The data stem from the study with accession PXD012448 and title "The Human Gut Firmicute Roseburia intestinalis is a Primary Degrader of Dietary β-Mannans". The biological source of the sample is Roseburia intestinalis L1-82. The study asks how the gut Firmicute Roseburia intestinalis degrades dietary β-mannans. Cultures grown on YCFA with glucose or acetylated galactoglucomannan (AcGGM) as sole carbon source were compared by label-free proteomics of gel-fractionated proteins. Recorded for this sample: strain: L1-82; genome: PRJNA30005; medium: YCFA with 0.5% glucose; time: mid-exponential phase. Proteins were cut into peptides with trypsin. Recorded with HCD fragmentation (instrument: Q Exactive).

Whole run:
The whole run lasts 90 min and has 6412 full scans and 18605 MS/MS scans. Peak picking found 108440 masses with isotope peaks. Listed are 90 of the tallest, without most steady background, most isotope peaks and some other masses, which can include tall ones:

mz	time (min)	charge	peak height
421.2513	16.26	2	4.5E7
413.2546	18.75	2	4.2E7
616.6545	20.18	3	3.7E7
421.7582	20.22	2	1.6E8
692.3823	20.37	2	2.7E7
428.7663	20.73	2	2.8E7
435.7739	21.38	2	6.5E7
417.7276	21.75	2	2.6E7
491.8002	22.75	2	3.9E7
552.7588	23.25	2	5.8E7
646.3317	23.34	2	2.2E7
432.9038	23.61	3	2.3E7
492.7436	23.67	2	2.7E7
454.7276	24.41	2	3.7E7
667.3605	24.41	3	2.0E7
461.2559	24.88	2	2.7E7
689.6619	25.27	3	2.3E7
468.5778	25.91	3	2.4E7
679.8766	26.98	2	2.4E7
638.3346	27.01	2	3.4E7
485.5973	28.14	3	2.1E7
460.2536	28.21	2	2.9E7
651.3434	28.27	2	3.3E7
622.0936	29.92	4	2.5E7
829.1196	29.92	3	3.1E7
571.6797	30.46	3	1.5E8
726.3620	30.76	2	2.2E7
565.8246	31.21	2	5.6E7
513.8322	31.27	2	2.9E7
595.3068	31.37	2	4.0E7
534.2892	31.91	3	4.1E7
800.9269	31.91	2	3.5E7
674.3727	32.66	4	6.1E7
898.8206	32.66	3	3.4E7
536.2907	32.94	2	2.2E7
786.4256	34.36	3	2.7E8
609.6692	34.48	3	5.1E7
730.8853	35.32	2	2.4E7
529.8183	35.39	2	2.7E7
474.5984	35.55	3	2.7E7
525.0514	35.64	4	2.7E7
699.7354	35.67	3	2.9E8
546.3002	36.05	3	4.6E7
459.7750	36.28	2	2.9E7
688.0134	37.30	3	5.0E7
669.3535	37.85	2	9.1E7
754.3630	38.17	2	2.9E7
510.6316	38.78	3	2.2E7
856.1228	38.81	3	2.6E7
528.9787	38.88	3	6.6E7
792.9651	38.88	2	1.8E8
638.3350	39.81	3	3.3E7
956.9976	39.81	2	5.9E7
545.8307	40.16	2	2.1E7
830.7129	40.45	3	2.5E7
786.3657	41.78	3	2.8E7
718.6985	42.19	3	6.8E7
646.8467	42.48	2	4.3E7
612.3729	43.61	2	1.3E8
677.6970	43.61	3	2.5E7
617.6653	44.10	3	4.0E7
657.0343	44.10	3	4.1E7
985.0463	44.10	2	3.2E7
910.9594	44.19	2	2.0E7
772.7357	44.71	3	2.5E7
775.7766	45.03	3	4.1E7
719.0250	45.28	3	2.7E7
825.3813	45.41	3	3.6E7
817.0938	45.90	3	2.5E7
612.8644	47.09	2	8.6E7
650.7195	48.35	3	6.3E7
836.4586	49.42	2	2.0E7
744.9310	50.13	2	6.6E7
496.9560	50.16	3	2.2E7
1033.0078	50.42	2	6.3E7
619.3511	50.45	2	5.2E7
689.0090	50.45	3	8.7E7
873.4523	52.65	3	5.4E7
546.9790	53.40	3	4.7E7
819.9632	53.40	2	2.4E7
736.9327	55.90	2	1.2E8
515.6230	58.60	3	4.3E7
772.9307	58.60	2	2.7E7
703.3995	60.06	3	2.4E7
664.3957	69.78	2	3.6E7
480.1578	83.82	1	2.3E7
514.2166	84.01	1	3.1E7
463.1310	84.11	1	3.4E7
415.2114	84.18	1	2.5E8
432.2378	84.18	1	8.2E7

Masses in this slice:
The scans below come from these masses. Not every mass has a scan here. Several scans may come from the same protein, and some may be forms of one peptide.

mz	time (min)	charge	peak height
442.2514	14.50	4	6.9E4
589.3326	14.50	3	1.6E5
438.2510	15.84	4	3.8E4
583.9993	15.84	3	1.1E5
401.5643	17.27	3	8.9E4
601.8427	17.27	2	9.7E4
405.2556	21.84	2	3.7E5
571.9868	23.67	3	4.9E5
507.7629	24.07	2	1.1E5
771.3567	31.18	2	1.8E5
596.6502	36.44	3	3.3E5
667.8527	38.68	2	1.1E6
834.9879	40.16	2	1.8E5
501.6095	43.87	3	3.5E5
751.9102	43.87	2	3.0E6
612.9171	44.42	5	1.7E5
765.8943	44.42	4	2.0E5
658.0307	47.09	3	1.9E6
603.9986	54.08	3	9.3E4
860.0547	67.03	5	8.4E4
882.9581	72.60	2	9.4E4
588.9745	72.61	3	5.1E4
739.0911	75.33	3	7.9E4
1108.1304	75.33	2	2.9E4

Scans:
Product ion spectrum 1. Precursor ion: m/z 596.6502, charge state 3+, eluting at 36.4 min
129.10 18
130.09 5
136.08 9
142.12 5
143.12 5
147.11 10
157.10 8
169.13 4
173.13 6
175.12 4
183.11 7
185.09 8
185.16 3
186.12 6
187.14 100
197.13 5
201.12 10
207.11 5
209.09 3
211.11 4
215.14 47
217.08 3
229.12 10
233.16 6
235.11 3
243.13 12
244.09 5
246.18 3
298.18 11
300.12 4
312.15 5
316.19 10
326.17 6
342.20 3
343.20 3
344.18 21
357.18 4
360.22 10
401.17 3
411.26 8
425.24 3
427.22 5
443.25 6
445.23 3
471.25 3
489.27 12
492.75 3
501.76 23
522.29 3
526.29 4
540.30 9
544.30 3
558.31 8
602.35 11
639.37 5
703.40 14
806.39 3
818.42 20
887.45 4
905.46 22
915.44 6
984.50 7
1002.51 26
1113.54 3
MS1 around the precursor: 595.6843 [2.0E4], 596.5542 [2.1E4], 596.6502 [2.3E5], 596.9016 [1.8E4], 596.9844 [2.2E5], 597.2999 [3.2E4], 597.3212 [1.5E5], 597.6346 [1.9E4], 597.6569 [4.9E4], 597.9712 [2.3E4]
Best hit: none found

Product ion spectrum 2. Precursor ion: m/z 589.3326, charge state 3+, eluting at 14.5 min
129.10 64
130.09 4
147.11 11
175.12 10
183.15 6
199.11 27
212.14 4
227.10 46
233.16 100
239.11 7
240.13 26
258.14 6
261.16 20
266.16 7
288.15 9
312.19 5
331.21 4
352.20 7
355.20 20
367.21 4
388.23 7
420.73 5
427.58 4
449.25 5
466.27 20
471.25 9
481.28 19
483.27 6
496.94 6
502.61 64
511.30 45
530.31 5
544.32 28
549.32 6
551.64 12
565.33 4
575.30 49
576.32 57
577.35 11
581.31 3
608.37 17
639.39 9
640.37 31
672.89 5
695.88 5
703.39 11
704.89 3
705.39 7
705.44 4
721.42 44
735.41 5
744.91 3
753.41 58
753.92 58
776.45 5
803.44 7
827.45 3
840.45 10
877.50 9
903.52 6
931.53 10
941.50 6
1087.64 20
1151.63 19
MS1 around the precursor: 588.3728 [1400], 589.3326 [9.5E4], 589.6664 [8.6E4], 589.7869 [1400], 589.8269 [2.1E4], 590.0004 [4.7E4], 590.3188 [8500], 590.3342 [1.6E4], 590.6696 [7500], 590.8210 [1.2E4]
Best hit: IFPEKPITHKPM[+15.9949]GVR
Reliability: 0.99
Annotation:
y1 175.12
y3 331.21
y5 575.30
y5²⁺ 288.15
y6 703.39
y6²⁺ 352.20
y7 840.45
y7²⁺ 420.73
y8 941.50
y8²⁺ 471.25
y10 1151.63
y10²⁺ 576.32
y11²⁺ 640.37
y12²⁺ 704.89
y13²⁺ 753.41
y13³⁺ 502.61
y14³⁺ 551.64
b2 261.16
y5-CH4SO 511.30
y6-CH4SO 639.39
y7-CH4SO 776.45
y8-CH4SO 877.50
y10-CH4SO 1087.64
y10-CH4SO²⁺ 544.32
y11-CH4SO²⁺ 608.37
y12-CH4SO²⁺ 672.89
y12-H2O²⁺ 695.88
y13-CH4SO²⁺ 721.42
a2 233.16
internal PIT 312.19
internal PEK 355.20
internal THK 367.21
internal PITH 449.25
internal PEKPI 565.33
internal PITHK 577.35
y13²⁺ iso1 753.92

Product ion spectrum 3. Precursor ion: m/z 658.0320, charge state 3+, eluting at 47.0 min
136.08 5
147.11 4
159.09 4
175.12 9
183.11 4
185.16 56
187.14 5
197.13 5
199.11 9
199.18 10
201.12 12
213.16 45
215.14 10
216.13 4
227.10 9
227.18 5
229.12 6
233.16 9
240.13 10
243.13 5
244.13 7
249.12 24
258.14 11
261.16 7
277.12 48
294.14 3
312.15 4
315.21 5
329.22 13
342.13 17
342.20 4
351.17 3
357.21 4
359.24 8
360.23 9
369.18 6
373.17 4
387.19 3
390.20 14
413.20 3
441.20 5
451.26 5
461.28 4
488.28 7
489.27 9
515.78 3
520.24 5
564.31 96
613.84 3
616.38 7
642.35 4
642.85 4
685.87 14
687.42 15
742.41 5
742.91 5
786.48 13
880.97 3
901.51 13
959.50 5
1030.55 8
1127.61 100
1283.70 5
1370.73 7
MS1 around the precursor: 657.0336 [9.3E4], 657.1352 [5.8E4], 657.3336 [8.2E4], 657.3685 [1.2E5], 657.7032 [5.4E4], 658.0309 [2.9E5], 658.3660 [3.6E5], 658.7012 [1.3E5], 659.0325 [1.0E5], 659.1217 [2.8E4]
Best hit: VLFEISGVPEDVAKEALR
Reliability: 0.99
Annotation:
y1 175.12
y3 359.24
y4 488.28
y5 616.38
y6 687.42
y7 786.48
y8 901.51
y8²⁺ 451.26
y9 1030.55
y9²⁺ 515.78
y10 1127.61
y10²⁺ 564.31
y11²⁺ 613.84
y12 1283.70
y12²⁺ 642.35
y13 1370.73
y13²⁺ 685.87
y14²⁺ 742.41
b2 213.16
b3 360.23
b4 489.27
b14²⁺ 742.91
a2 185.16
a4 461.28
internal IS-H2O 183.11
internal VP 197.13
internal PE-CO 199.11
internal IS 201.12
internal EI-CO 215.14
internal PE 227.10
internal LF-CO 233.16
internal KE-H2O 240.13
internal EI 243.13
internal SGV 244.13
internal FE-CO 249.12
internal KE 258.14
internal LF 261.16
internal FE 277.12
internal PED 342.13
internal ISGV 357.21
internal EISG 387.19
internal LFE 390.20
internal VPED 441.20
y12²⁺ iso1 642.85

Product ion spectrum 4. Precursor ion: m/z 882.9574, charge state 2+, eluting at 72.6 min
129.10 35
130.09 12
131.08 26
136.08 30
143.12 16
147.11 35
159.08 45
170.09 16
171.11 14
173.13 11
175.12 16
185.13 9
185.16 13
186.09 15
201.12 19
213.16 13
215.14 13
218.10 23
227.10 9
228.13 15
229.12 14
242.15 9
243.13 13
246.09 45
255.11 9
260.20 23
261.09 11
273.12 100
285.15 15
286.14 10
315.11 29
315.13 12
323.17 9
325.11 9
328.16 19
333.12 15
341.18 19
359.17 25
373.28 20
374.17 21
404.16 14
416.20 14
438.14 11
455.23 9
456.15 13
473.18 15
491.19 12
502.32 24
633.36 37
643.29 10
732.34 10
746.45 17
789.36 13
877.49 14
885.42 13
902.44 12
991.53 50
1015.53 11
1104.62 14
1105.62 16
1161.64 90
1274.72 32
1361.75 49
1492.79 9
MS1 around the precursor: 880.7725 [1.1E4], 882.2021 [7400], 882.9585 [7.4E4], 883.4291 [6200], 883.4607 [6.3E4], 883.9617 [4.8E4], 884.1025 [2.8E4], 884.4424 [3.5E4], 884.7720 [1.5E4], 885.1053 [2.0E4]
Best hit: SANMSLGINMLMELLK
Reliability: 0.99
Annotation:
y1 147.11
y2 260.20
y3 373.28
y4 502.32
y5 633.36
y6 746.45
y7 877.49
y8 991.53
y9 1104.62
y10 1161.64
y11 1274.72
y12 1361.75
y13 1492.79
b2 159.08
b3 273.12
b4 404.16
b5 491.19
y1-H2O 129.10
y1-NH3 130.09
b3-H2O 255.11
b5-H2O 473.18
b7-H2O 643.29
a2 131.08
internal LG-CO 143.12
internal LG 171.11
internal SL-CO 173.13
internal AN 186.09
internal SL 201.12
internal EL-CO 215.14
internal NM-CO 218.10
internal IN 228.13
internal EL 243.13
internal NM 246.09
internal ME 261.09
internal GIN 285.15
internal NMS-H2O 315.11
internal NMS 333.12
internal INM 359.17
internal LME 374.17
internal GINM 416.20
y9 iso1 1105.62

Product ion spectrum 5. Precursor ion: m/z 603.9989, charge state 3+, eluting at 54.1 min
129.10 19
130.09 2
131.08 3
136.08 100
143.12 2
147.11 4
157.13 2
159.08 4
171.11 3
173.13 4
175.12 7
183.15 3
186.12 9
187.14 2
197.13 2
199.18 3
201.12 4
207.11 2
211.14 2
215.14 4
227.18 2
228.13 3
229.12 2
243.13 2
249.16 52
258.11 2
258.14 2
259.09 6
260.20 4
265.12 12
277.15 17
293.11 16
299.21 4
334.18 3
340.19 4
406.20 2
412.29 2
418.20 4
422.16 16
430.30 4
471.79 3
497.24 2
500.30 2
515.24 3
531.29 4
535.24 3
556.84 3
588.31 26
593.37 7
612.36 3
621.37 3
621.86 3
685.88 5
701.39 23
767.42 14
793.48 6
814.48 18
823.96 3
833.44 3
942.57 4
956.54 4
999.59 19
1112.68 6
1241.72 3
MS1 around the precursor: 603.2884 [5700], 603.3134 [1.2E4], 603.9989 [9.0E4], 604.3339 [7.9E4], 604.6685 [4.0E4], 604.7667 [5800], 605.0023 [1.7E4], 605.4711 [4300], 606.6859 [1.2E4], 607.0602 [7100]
Best hit: YLYEEIGKILGLNER
Reliability: 0.99
Annotation:
y1 175.12
y3 418.20
y4 531.29
y5 588.31
y6 701.39
y7 814.48
y8 942.57
y8²⁺ 471.79
y9 999.59
y9²⁺ 500.30
y10 1112.68
y10²⁺ 556.84
y11 1241.72
y11²⁺ 621.37
y12²⁺ 685.88
y13²⁺ 767.42
y14²⁺ 823.96
b2 277.15
y11-H2O²⁺ 612.36
a2 249.16
internal IG-CO 143.12
internal IG 171.11
internal GK 186.12
internal IL-CO 199.18
internal EI-CO 215.14
internal IL 227.18
internal LN 228.13
internal EI 243.13
internal EE 259.09
internal YE-CO 265.12
internal YE 293.11
internal IGK 299.21
internal LYE 406.20
internal IGKI 412.29
internal YEE 422.16
internal LYEE 535.24
Y immonium 136.08
y11²⁺ iso1 621.86

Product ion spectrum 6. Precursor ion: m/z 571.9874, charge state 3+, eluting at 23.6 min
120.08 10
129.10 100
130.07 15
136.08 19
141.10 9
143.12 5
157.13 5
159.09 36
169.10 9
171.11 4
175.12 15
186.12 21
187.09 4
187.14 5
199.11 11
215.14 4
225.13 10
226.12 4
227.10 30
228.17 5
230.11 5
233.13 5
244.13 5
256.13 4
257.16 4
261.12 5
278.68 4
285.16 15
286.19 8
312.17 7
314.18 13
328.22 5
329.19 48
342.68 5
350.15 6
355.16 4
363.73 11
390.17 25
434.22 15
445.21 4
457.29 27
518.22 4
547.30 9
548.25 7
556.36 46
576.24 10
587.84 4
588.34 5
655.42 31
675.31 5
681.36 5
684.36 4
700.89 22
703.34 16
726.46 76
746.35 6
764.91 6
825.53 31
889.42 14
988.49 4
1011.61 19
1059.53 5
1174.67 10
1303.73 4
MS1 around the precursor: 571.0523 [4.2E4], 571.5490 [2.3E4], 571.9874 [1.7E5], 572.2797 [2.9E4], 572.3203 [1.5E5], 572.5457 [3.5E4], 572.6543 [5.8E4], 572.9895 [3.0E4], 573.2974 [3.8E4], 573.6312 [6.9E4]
Best hit: GKGAPEYWVAVVKPGR
Reliability: 0.99
Annotation:
y1 175.12
y3 329.19
y4 457.29
y5 556.36
y5²⁺ 278.68
y6 655.42
y6²⁺ 328.22
y7 726.46
y7²⁺ 363.73
y8 825.53
y9 1011.61
y10 1174.67
y10²⁺ 587.84
y11 1303.73
y12²⁺ 700.89
y14²⁺ 764.91
b2 186.12
b4 314.18
b7 703.34
b8 889.42
b8²⁺ 445.21
b9 988.49
b10 1059.53
y3-NH3 312.17
b2-NH3 169.10
b3-H2O 225.13
b3-NH3 226.12
a4 286.19
internal VA-CO 143.12
internal VA 171.11
internal PE-CO 199.11
internal PE 227.10
internal VK 228.17
internal KGA 257.16
internal YW 350.15
internal GAPE 355.16
internal PEY 390.17
internal PEYW 576.24
internal PEYWVA 746.35
Y immonium 136.08
W immonium 159.09
y10²⁺ iso1 588.34

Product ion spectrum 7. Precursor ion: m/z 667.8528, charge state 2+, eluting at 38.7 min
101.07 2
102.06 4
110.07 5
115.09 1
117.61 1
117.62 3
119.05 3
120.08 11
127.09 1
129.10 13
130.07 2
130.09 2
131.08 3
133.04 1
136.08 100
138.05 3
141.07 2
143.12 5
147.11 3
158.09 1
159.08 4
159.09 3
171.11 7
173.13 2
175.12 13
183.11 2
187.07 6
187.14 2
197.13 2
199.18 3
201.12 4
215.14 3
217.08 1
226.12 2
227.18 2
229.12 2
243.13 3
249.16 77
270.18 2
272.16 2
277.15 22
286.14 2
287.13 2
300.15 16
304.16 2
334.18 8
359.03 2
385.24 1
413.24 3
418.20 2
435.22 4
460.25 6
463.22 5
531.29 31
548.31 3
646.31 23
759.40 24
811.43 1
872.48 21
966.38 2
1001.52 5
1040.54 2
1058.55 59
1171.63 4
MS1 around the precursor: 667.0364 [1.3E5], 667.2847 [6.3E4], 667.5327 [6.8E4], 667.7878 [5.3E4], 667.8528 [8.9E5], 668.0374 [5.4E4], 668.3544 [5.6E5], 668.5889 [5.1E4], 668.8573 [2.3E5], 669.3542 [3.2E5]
Best hit: YLGELLDAGVER
Reliability: 0.99
Annotation:
y1 175.12
y2 304.16
y4 460.25
y5 531.29
y6 646.31
y7 759.40
y8 872.48
y9 1001.52
y10 1058.55
y11 1171.63
b2 277.15
b3 334.18
b4 463.22
y1-NH3 158.09
y2-NH3 287.13
y10-H2O 1040.54
a2 249.16
a4 435.22
internal LG-CO 143.12
internal GE-CO 159.08
internal LG 171.11
internal GE 187.07
internal LL-CO 199.18
internal LD-CO 201.12
internal EL-CO 215.14
internal LL 227.18
internal LD 229.12
internal EL 243.13
internal GVE 286.14
internal LGE 300.15
internal LGEL 413.24
E immonium 102.06
Y immonium 136.08

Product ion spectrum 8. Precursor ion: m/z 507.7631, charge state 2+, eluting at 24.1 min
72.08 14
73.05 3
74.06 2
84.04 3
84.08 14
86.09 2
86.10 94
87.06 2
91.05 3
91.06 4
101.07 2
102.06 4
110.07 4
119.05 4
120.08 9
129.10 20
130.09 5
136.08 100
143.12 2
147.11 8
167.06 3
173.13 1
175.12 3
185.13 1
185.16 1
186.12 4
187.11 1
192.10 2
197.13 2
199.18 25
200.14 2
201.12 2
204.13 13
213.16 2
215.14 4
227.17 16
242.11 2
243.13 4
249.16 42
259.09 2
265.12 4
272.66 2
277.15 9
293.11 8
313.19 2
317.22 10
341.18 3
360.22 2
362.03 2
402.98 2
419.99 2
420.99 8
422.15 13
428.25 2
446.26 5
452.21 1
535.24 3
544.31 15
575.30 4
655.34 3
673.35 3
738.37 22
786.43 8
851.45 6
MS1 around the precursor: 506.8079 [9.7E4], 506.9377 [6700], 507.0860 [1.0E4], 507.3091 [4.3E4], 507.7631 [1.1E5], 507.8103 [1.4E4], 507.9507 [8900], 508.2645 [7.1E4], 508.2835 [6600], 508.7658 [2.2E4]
Against scan 5, this peptide measures about 795.46 Da lighter. Shared peaks include scan 5's b2. Moved by the same mass: that scan's y8 to 147.11 (y1 here), y9 to 204.13 (y2 here), y10 to 317.22 (y3 here), y11 to 446.26 (y4 here).
Best hit: YLYEEIGK
Reliability: 0.99
Annotation:
y1 147.11
y2 204.13
y3 317.22
y4 446.26
y5 575.30
y6 738.37
y7 851.45
b2 277.15
y1-H2O 129.10
y1-NH3 130.09
y2-H2O 186.12
y2-NH3 187.11
y4-H2O 428.25
a2 249.16
internal EI-CO 215.14
internal EI 243.13
internal EE 259.09
internal YE-CO 265.12
internal YE 293.11
internal YEE 422.15
internal LYEE 535.24
E-H2O immonium 84.04
K-NH3 immonium 84.08
L/I immonium 86.10
E immonium 102.06
Y immonium 136.08
Probably co-isolated: ILIEPSGVGK/2 at m/z 506.81, with b2 227.17, y4 360.22, y6 544.31, y7 673.35, y8 786.43

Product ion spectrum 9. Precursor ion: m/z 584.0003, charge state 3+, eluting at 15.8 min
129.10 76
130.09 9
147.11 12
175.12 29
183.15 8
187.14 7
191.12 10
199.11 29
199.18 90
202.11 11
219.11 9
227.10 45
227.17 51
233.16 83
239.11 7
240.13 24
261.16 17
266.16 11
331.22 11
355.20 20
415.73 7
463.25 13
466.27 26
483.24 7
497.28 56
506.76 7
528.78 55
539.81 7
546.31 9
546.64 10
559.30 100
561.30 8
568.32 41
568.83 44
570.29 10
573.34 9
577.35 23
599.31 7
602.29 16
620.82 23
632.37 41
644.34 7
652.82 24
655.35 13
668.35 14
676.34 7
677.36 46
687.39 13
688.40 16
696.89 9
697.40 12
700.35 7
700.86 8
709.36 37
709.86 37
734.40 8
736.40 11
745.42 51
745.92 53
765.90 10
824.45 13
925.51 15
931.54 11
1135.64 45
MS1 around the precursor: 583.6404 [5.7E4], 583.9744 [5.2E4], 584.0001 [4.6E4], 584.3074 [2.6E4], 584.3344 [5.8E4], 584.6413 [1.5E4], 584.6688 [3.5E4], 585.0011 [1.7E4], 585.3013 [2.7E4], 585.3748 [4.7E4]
Relative to scan 2, this peptide measures about 16.00 Da lighter. Shared peaks include that scan's b2 and y1. Shifted by that mass, divided by the ion's charge: scan 2's y5 to 559.30, y6 to 687.39, y7 to 824.45, y8 to 925.51, y8²⁺ to 463.25.
Best hit: IFPEKPITHKPMGVR
Reliability: 0.99
Annotation:
y1 175.12
y5 559.30
y6 687.39
y7 824.45
y8 925.51
y8²⁺ 463.25
y10 1135.64
y10²⁺ 568.32
y11²⁺ 632.37
y12²⁺ 696.89
y13²⁺ 745.42
y13³⁺ 497.28
y14³⁺ 546.31
b2 261.16
a2 233.16
internal PEK 355.20
internal PITHK 577.35
y14³⁺ iso1 546.64
y10²⁺ iso1 568.83
y12²⁺ iso1 697.40
y13²⁺ iso1 745.92

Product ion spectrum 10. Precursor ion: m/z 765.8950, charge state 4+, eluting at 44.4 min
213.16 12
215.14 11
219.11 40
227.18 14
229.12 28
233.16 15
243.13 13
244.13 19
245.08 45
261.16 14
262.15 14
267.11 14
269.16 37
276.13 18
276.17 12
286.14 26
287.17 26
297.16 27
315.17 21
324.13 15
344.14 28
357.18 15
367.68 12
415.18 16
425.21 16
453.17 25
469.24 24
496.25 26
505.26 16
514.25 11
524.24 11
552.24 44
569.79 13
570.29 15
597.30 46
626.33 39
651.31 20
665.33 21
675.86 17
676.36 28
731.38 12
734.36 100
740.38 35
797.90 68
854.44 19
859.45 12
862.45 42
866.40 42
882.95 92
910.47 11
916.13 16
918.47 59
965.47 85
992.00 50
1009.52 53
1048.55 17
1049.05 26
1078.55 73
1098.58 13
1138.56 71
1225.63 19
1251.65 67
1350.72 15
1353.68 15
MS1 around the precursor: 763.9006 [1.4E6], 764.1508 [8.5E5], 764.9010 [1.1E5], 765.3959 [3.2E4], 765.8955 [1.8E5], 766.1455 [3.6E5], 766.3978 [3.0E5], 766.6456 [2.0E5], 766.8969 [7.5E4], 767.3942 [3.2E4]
Best hit: GGSIVGEHEVIFAGLDEVIEFKHTAYSR
Reliability: 0.99
Annotation:
y2 262.15
y3 425.21
y4 496.25
y5 597.30
y6 734.36
y6²⁺ 367.68
y7 862.45
y8 1009.52
y8²⁺ 505.26
y9 1138.56
y9²⁺ 569.79
y10 1251.65
y10²⁺ 626.33
y11 1350.72
y11²⁺ 675.86
y12²⁺ 740.38
y13²⁺ 797.90
y14²⁺ 854.44
y15²⁺ 882.95
y16²⁺ 918.47
y17²⁺ 992.00
y18²⁺ 1048.55
y24³⁺ 916.13
b4 315.17
b9 866.40
b10 965.47
b11 1078.55
b12 1225.63
b14 1353.68
y12-H2O²⁺ 731.38
b4-H2O 297.16
a4 287.17
internal IV 213.16
internal IE-CO 215.14
internal FA 219.11
internal EV 229.12
internal IF-CO 233.16
internal IE 243.13
internal DE 245.08
internal IF 261.16
internal EH 267.11
internal FAG 276.13
internal FK 276.17
internal VGE 286.14
internal GEH 324.13
internal DEV 344.14
internal AGLD 357.18
internal GLDE 415.18
internal GEHE 453.17
y9²⁺ iso1 570.29
y11²⁺ iso1 676.36
y18²⁺ iso1 1049.05

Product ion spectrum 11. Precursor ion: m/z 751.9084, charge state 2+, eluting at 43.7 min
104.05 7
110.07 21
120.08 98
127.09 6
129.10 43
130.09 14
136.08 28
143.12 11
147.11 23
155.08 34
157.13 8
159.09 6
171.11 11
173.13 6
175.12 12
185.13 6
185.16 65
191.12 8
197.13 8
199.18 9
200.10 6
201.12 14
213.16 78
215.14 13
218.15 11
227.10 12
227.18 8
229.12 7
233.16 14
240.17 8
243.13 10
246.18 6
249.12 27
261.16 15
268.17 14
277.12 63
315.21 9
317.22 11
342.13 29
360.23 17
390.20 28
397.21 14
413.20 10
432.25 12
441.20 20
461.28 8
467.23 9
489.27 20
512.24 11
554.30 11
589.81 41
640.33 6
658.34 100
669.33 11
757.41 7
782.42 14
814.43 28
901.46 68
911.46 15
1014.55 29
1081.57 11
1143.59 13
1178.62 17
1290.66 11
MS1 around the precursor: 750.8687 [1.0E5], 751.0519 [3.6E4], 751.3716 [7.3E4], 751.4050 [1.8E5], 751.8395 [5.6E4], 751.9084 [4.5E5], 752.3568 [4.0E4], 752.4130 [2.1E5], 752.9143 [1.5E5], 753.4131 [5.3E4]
Against scan 3, the neutral mass is about 469.27 Da lighter. The peaks in common include scan 3's b2, b3 and b4. Moved by the same mass: scan 3's y6 to 218.15 (y2 here), y7 to 317.22 (y3 here), y8 to 432.25 (y4 here), y10 to 658.34 (y6 here), y12 to 814.43 (y8 here).
Best hit: VLFEISGVPEDVAK
Reliability: 0.99
Annotation:
y1 147.11
y2 218.15
y3 317.22
y4 432.25
y6 658.34
y7 757.41
y8 814.43
y9 901.46
y10 1014.55
y11 1143.59
y12 1290.66
b2 213.16
b3 360.23
b4 489.27
y1-H2O 129.10
y1-NH3 130.09
y2-NH3 201.12
y6-H2O 640.33
a2 185.16
a4 461.28
internal VA-CO 143.12
internal VA 171.11
internal VP 197.13
internal EI-CO 215.14
internal PE 227.10
internal LF-CO 233.16
internal EI 243.13
internal FE-CO 249.12
internal LF 261.16
internal FE 277.12
internal PED 342.13
internal LFE 390.20
internal VPED 441.20
internal PEDVA 512.24
F immonium 120.08

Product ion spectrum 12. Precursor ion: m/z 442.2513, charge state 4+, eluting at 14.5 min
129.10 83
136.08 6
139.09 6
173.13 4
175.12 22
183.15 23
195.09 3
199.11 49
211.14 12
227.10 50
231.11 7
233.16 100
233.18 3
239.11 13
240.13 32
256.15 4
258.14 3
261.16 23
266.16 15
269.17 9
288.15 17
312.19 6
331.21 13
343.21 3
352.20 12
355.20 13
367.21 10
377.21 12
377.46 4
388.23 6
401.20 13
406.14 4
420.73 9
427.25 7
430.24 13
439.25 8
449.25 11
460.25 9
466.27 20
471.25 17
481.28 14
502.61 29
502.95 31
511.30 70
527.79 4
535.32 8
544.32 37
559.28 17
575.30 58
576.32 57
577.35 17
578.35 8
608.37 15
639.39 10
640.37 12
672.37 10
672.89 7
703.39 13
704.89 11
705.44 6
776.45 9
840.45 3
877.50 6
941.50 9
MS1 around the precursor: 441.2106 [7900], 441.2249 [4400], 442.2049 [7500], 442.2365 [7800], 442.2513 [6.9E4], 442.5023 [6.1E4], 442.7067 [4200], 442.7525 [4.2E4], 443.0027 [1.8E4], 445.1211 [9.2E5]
The same neutral mass as scan 2, at another charge and at about the same time. Shared peaks include scan 2's y7, y7²⁺, y8, y8²⁺, y10²⁺, y11²⁺, y12²⁺ and y13³⁺.
Best hit: IFPEKPITHKPM[+15.9949]GVR
Reliability: 0.99
Annotation:
y1 175.12
y3 331.21
y5 575.30
y5²⁺ 288.15
y6 703.39
y6²⁺ 352.20
y7 840.45
y7²⁺ 420.73
y8 941.50
y8²⁺ 471.25
y9²⁺ 527.79
y10²⁺ 576.32
y11²⁺ 640.37
y11³⁺ 427.25
y12²⁺ 704.89
y13³⁺ 502.61
y13⁴⁺ 377.21
b2 261.16
y4-NH3²⁺ 231.11
y5-CH4SO 511.30
y5-CH4SO²⁺ 256.15
y6-CH4SO 639.39
y7-CH4SO 776.45
y8-CH4SO 877.50
y8-CH4SO²⁺ 439.25
y10-CH4SO²⁺ 544.32
y11-CH4SO²⁺ 608.37
y12-CH4SO²⁺ 672.89
a2 233.16
internal PIT 312.19
internal PEK 355.20
internal THK 367.21
internal PITH 449.25
y13⁴⁺ iso1 377.46
y13³⁺ iso1 502.95

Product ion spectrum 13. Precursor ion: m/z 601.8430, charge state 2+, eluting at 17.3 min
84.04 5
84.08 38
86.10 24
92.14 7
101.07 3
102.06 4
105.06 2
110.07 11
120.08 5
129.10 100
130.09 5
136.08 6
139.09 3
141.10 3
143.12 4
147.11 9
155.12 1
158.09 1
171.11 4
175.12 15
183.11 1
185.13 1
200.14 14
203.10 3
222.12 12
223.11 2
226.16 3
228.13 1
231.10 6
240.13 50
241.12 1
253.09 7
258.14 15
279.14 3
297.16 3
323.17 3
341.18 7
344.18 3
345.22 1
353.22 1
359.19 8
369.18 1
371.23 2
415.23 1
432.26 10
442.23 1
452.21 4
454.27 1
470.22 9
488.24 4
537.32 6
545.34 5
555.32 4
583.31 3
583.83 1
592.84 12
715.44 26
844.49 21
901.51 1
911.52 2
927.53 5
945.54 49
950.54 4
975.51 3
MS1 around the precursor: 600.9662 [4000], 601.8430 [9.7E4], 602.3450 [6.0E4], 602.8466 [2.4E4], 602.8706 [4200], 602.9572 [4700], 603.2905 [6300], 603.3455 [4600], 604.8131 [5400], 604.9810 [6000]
Best hit: EKTEIGISAVR
Reliability: 0.99
Annotation:
y1 175.12
y3 345.22
y4 432.26
y5 545.34
y7 715.44
y8 844.49
y9 945.54
y10²⁺ 537.32
b2 258.14
b3 359.19
b4 488.24
y1-NH3 158.09
y4-NH3 415.23
y9-H2O 927.53
b2-H2O 240.13
b2-NH3 241.12
b3-H2O 341.18
b4-H2O 470.22
b5-H2O 583.31
a1 102.06
parent-H2O²⁺ 592.84
internal IG-CO 143.12
internal IG 171.11
internal TE-CO 203.10
internal TE 231.10
internal TEI 344.18
internal IGIS 371.23
E-H2O immonium 84.04
K-NH3 immonium 84.08
L/I immonium 86.10

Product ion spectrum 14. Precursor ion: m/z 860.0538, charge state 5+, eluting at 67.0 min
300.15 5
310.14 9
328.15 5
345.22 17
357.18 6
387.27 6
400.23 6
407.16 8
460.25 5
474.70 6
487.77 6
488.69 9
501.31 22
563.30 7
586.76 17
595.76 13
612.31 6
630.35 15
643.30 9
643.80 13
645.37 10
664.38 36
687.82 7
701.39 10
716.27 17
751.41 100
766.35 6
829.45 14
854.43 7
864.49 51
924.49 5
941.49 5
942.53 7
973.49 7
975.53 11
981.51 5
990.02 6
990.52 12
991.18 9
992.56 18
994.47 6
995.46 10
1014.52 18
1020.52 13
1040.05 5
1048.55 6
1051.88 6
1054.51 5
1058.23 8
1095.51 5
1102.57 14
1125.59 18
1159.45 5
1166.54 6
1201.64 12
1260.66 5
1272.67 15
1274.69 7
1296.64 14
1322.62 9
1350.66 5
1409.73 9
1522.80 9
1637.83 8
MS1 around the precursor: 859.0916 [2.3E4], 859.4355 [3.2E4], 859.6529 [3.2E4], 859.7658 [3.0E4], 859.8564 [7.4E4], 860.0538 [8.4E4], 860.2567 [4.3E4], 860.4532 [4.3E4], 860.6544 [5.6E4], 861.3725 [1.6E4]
Best hit: AIWNFAHVDLELIDKN[+0.9840]VVVENVHLSDSLMQLSYNIVR via the M+1 peak
Reliability: 0.50
Next best: AIWNFAHVDLELIDKNVVVEN[+0.9840]VHLSDSLMQLSYNIVR via the M+1 peak [0.20]; AIWNFAHVDLELIDKNVVVENVHLSDSLMQLSYNIVR via the M+2 peak [0.15]
Either deamidation, or the instrument picked a heavier isotope.
Annotation (best match):
y3 387.27
y4 501.31
y5 664.38
y6 751.41
y7 864.49
y8 992.56
b9 1054.51
b11 1296.64
b12 1409.73
b13 1522.80
b14 1637.83
b17²⁺ 990.52
b18²⁺ 1040.05
b22²⁺ 1260.66
b27³⁺ 1020.52
b28³⁺ 1058.23
y8-NH3 975.53
y8-H2O²⁺ 487.77
b17-H2O²⁺ 981.51

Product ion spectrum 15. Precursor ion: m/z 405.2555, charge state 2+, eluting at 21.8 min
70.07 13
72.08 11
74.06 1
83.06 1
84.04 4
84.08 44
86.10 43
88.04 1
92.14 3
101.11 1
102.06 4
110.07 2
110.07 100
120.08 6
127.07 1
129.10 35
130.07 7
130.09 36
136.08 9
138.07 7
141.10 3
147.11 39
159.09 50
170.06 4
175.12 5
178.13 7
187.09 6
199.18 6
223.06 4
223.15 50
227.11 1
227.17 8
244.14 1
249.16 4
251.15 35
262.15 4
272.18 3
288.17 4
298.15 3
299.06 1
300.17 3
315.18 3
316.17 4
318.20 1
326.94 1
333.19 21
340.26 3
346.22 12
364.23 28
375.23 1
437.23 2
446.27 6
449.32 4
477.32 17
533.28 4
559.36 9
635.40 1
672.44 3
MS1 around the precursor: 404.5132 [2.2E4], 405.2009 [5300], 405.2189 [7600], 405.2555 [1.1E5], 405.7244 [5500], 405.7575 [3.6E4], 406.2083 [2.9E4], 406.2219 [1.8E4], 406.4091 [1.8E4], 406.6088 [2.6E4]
Best hit: LHLLSAR
Reliability: 0.85
Next best: HLLLSAR [0.10]
These differ by one swap of neighbours.
Annotation (best match):
y1 175.12
y3 333.19
y4 446.27
y5 559.36
b2 251.15
b3 364.23
b4 477.32
y3-NH3 316.17
b3-H2O 346.22
a2 223.15
a4 449.32
internal LL-CO 199.18
internal LL 227.17
L/I immonium 86.10
H immonium 110.07

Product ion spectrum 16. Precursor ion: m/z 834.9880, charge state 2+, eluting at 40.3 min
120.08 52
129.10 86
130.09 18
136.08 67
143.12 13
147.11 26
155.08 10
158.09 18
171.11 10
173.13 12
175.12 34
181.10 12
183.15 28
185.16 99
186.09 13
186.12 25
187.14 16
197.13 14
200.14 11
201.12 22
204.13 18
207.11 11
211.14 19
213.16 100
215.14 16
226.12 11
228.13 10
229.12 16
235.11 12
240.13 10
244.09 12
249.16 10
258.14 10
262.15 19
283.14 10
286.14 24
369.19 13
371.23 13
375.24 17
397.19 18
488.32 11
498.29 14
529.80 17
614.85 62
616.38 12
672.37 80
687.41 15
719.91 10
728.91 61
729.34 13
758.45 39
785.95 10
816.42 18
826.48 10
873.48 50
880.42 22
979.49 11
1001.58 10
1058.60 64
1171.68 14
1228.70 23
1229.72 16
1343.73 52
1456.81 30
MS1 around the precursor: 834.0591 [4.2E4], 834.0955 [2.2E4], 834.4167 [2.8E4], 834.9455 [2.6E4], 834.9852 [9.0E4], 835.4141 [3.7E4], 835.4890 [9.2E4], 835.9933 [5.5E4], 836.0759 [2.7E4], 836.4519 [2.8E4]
Best hit: no peptide assigned

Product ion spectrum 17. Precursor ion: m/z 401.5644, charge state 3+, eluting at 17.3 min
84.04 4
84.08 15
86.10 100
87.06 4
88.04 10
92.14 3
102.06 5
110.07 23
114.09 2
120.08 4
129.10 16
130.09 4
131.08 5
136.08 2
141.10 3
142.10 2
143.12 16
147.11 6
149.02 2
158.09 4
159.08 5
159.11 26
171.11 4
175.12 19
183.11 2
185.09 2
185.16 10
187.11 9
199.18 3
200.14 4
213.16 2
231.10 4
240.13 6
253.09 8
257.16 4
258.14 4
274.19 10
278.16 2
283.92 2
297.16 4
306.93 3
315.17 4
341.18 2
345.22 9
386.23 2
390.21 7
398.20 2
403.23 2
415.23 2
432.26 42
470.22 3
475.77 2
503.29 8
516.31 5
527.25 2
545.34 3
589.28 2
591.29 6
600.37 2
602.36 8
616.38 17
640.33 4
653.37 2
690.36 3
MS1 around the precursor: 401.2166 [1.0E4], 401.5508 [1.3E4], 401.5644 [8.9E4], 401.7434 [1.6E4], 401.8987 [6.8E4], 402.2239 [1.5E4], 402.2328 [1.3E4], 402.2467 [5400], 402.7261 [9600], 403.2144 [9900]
Same neutral mass as scan 13, in a different charge state and at about the same time. Recurring here: that scan's b2, y1, y3, y4 and y5.
Best hit: EKTEIGISAVR
Reliability: 0.99
Annotation:
y1 175.12
y2 274.19
y3 345.22
y4 432.26
y5 545.34
y6 602.36
b2 258.14
y1-NH3 158.09
y2-NH3 257.16
y4-NH3 415.23
b2-H2O 240.13
b3-H2O 341.18
b4-H2O 470.22
b6-H2O 640.33
a1 102.06
internal SA-CO 131.08
internal IG-CO 143.12
internal SA 159.08
internal IG 171.11
internal TE 231.10
E-H2O immonium 84.04
K-NH3 immonium 84.08
L/I immonium 86.10

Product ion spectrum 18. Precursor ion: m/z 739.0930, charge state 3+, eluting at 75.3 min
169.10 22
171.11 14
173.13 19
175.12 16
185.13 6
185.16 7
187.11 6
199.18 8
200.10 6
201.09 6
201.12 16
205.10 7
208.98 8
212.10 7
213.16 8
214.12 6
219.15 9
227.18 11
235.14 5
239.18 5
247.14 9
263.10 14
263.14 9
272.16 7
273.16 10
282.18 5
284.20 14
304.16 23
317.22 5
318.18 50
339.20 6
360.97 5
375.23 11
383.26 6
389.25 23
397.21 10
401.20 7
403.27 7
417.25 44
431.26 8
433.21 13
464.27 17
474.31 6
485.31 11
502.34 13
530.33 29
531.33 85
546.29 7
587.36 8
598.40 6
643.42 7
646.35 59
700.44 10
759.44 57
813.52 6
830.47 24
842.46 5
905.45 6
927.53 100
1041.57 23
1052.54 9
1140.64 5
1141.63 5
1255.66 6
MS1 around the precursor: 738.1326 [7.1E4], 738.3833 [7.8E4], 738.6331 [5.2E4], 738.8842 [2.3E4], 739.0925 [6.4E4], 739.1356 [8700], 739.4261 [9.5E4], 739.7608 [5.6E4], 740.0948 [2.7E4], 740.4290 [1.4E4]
Best hit: LGFVIIGLFDVNPALDGVTVR
Reliability: 0.99
Annotation:
y1 175.12
y3 375.23
y4 474.31
y5 531.33
y6 646.35
y7 759.44
y8 830.47
y9 927.53
y9²⁺ 464.27
y10 1041.57
y11 1140.64
y12 1255.66
b2 171.11
b3 318.18
b4 417.25
b5 530.33
b6 643.42
b7 700.44
b8 813.52
a4 389.25
a5 502.34
internal PA 169.10
internal AL 185.13
internal VI-CO 185.16
internal II-CO 199.18
internal GF 205.10
internal NP 212.10
internal VI 213.16
internal VN 214.12
internal FV-CO 219.15
internal II 227.18
internal FV 247.14
internal FD 263.10
internal PAL 282.18
internal IIG 284.20
internal GFV 304.16
internal VIIG 383.26
internal PALD 397.21
internal IGLF 431.26
internal GLFD 433.21
y11 iso1 1141.63
Probably co-isolated: SLAEIAMSYGYVYVAQIALGANM[+15.9949]AQAVK/4 at m/z 737.88, with b2 201.12, b3 272.16, y3 317.22, b4 401.20, y9 905.45

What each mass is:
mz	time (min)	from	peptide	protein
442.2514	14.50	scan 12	IFPEKPITHKPM[+15.9949]GVR	rplP
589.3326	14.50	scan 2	IFPEKPITHKPM[+15.9949]GVR	rplP
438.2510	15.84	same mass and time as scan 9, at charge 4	IFPEKPITHKPMGVR	rplP
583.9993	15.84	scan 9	IFPEKPITHKPMGVR	rplP
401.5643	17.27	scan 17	EKTEIGISAVR	dapB
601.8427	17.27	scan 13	EKTEIGISAVR	dapB
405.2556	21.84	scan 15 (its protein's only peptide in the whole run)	LHLLSAR	Uncharacterized protein (C7GIC2) (rests on one peptide)
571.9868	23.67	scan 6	GKGAPEYWVAVVKPGR	rplP
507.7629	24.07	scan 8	YLYEEIGK	rex
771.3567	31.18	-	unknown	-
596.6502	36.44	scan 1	unknown	-
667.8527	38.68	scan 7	YLGELLDAGVER	rex
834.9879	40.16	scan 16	unknown	-
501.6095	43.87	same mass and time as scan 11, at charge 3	VLFEISGVPEDVAK	rplP
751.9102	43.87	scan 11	VLFEISGVPEDVAK	rplP
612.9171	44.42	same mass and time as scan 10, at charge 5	GGSIVGEHEVIFAGLDEVIEFKHTAYSR	dapB
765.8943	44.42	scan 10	GGSIVGEHEVIFAGLDEVIEFKHTAYSR	dapB
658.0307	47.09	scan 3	VLFEISGVPEDVAKEALR	rplP
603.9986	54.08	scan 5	YLYEEIGKILGLNER	rex
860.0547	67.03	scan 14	AIWNFAHVDLELIDKN[+0.9840]VVVENVHLSDSLMQLSYNIVR via the M+1 peak (uncertain)	rex
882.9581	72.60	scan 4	SANMSLGINMLMELLK	dapB
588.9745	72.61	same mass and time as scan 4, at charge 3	SANMSLGINMLMELLK	dapB
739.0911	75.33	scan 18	LGFVIIGLFDVNPALDGVTVR	rex
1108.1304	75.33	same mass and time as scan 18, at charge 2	LGFVIIGLFDVNPALDGVTVR	rex

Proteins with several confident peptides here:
- Scans 2, 3, 6, 9, 11 and 12: 4 peptides of Large ribosomal subunit protein uL16 (rplP, C7GCZ8). These scans cover residues 68-82 and 86-119 of its 145 residues.
- Scans 4, 10, 13 and 17: 3 peptides of 4-hydroxy-tetrahydrodipicolinate reductase (dapB, C7GAJ2). These scans cover residues 129-144 and 204-242 of its 275 residues.
- Scans 5, 7, 8, 14 and 18: 5 peptides of Redox-sensing transcriptional repressor Rex (rex, C7GH79). These scans cover residues 24-35, 73-87, 111-131 and 176-212 of its 221 residues.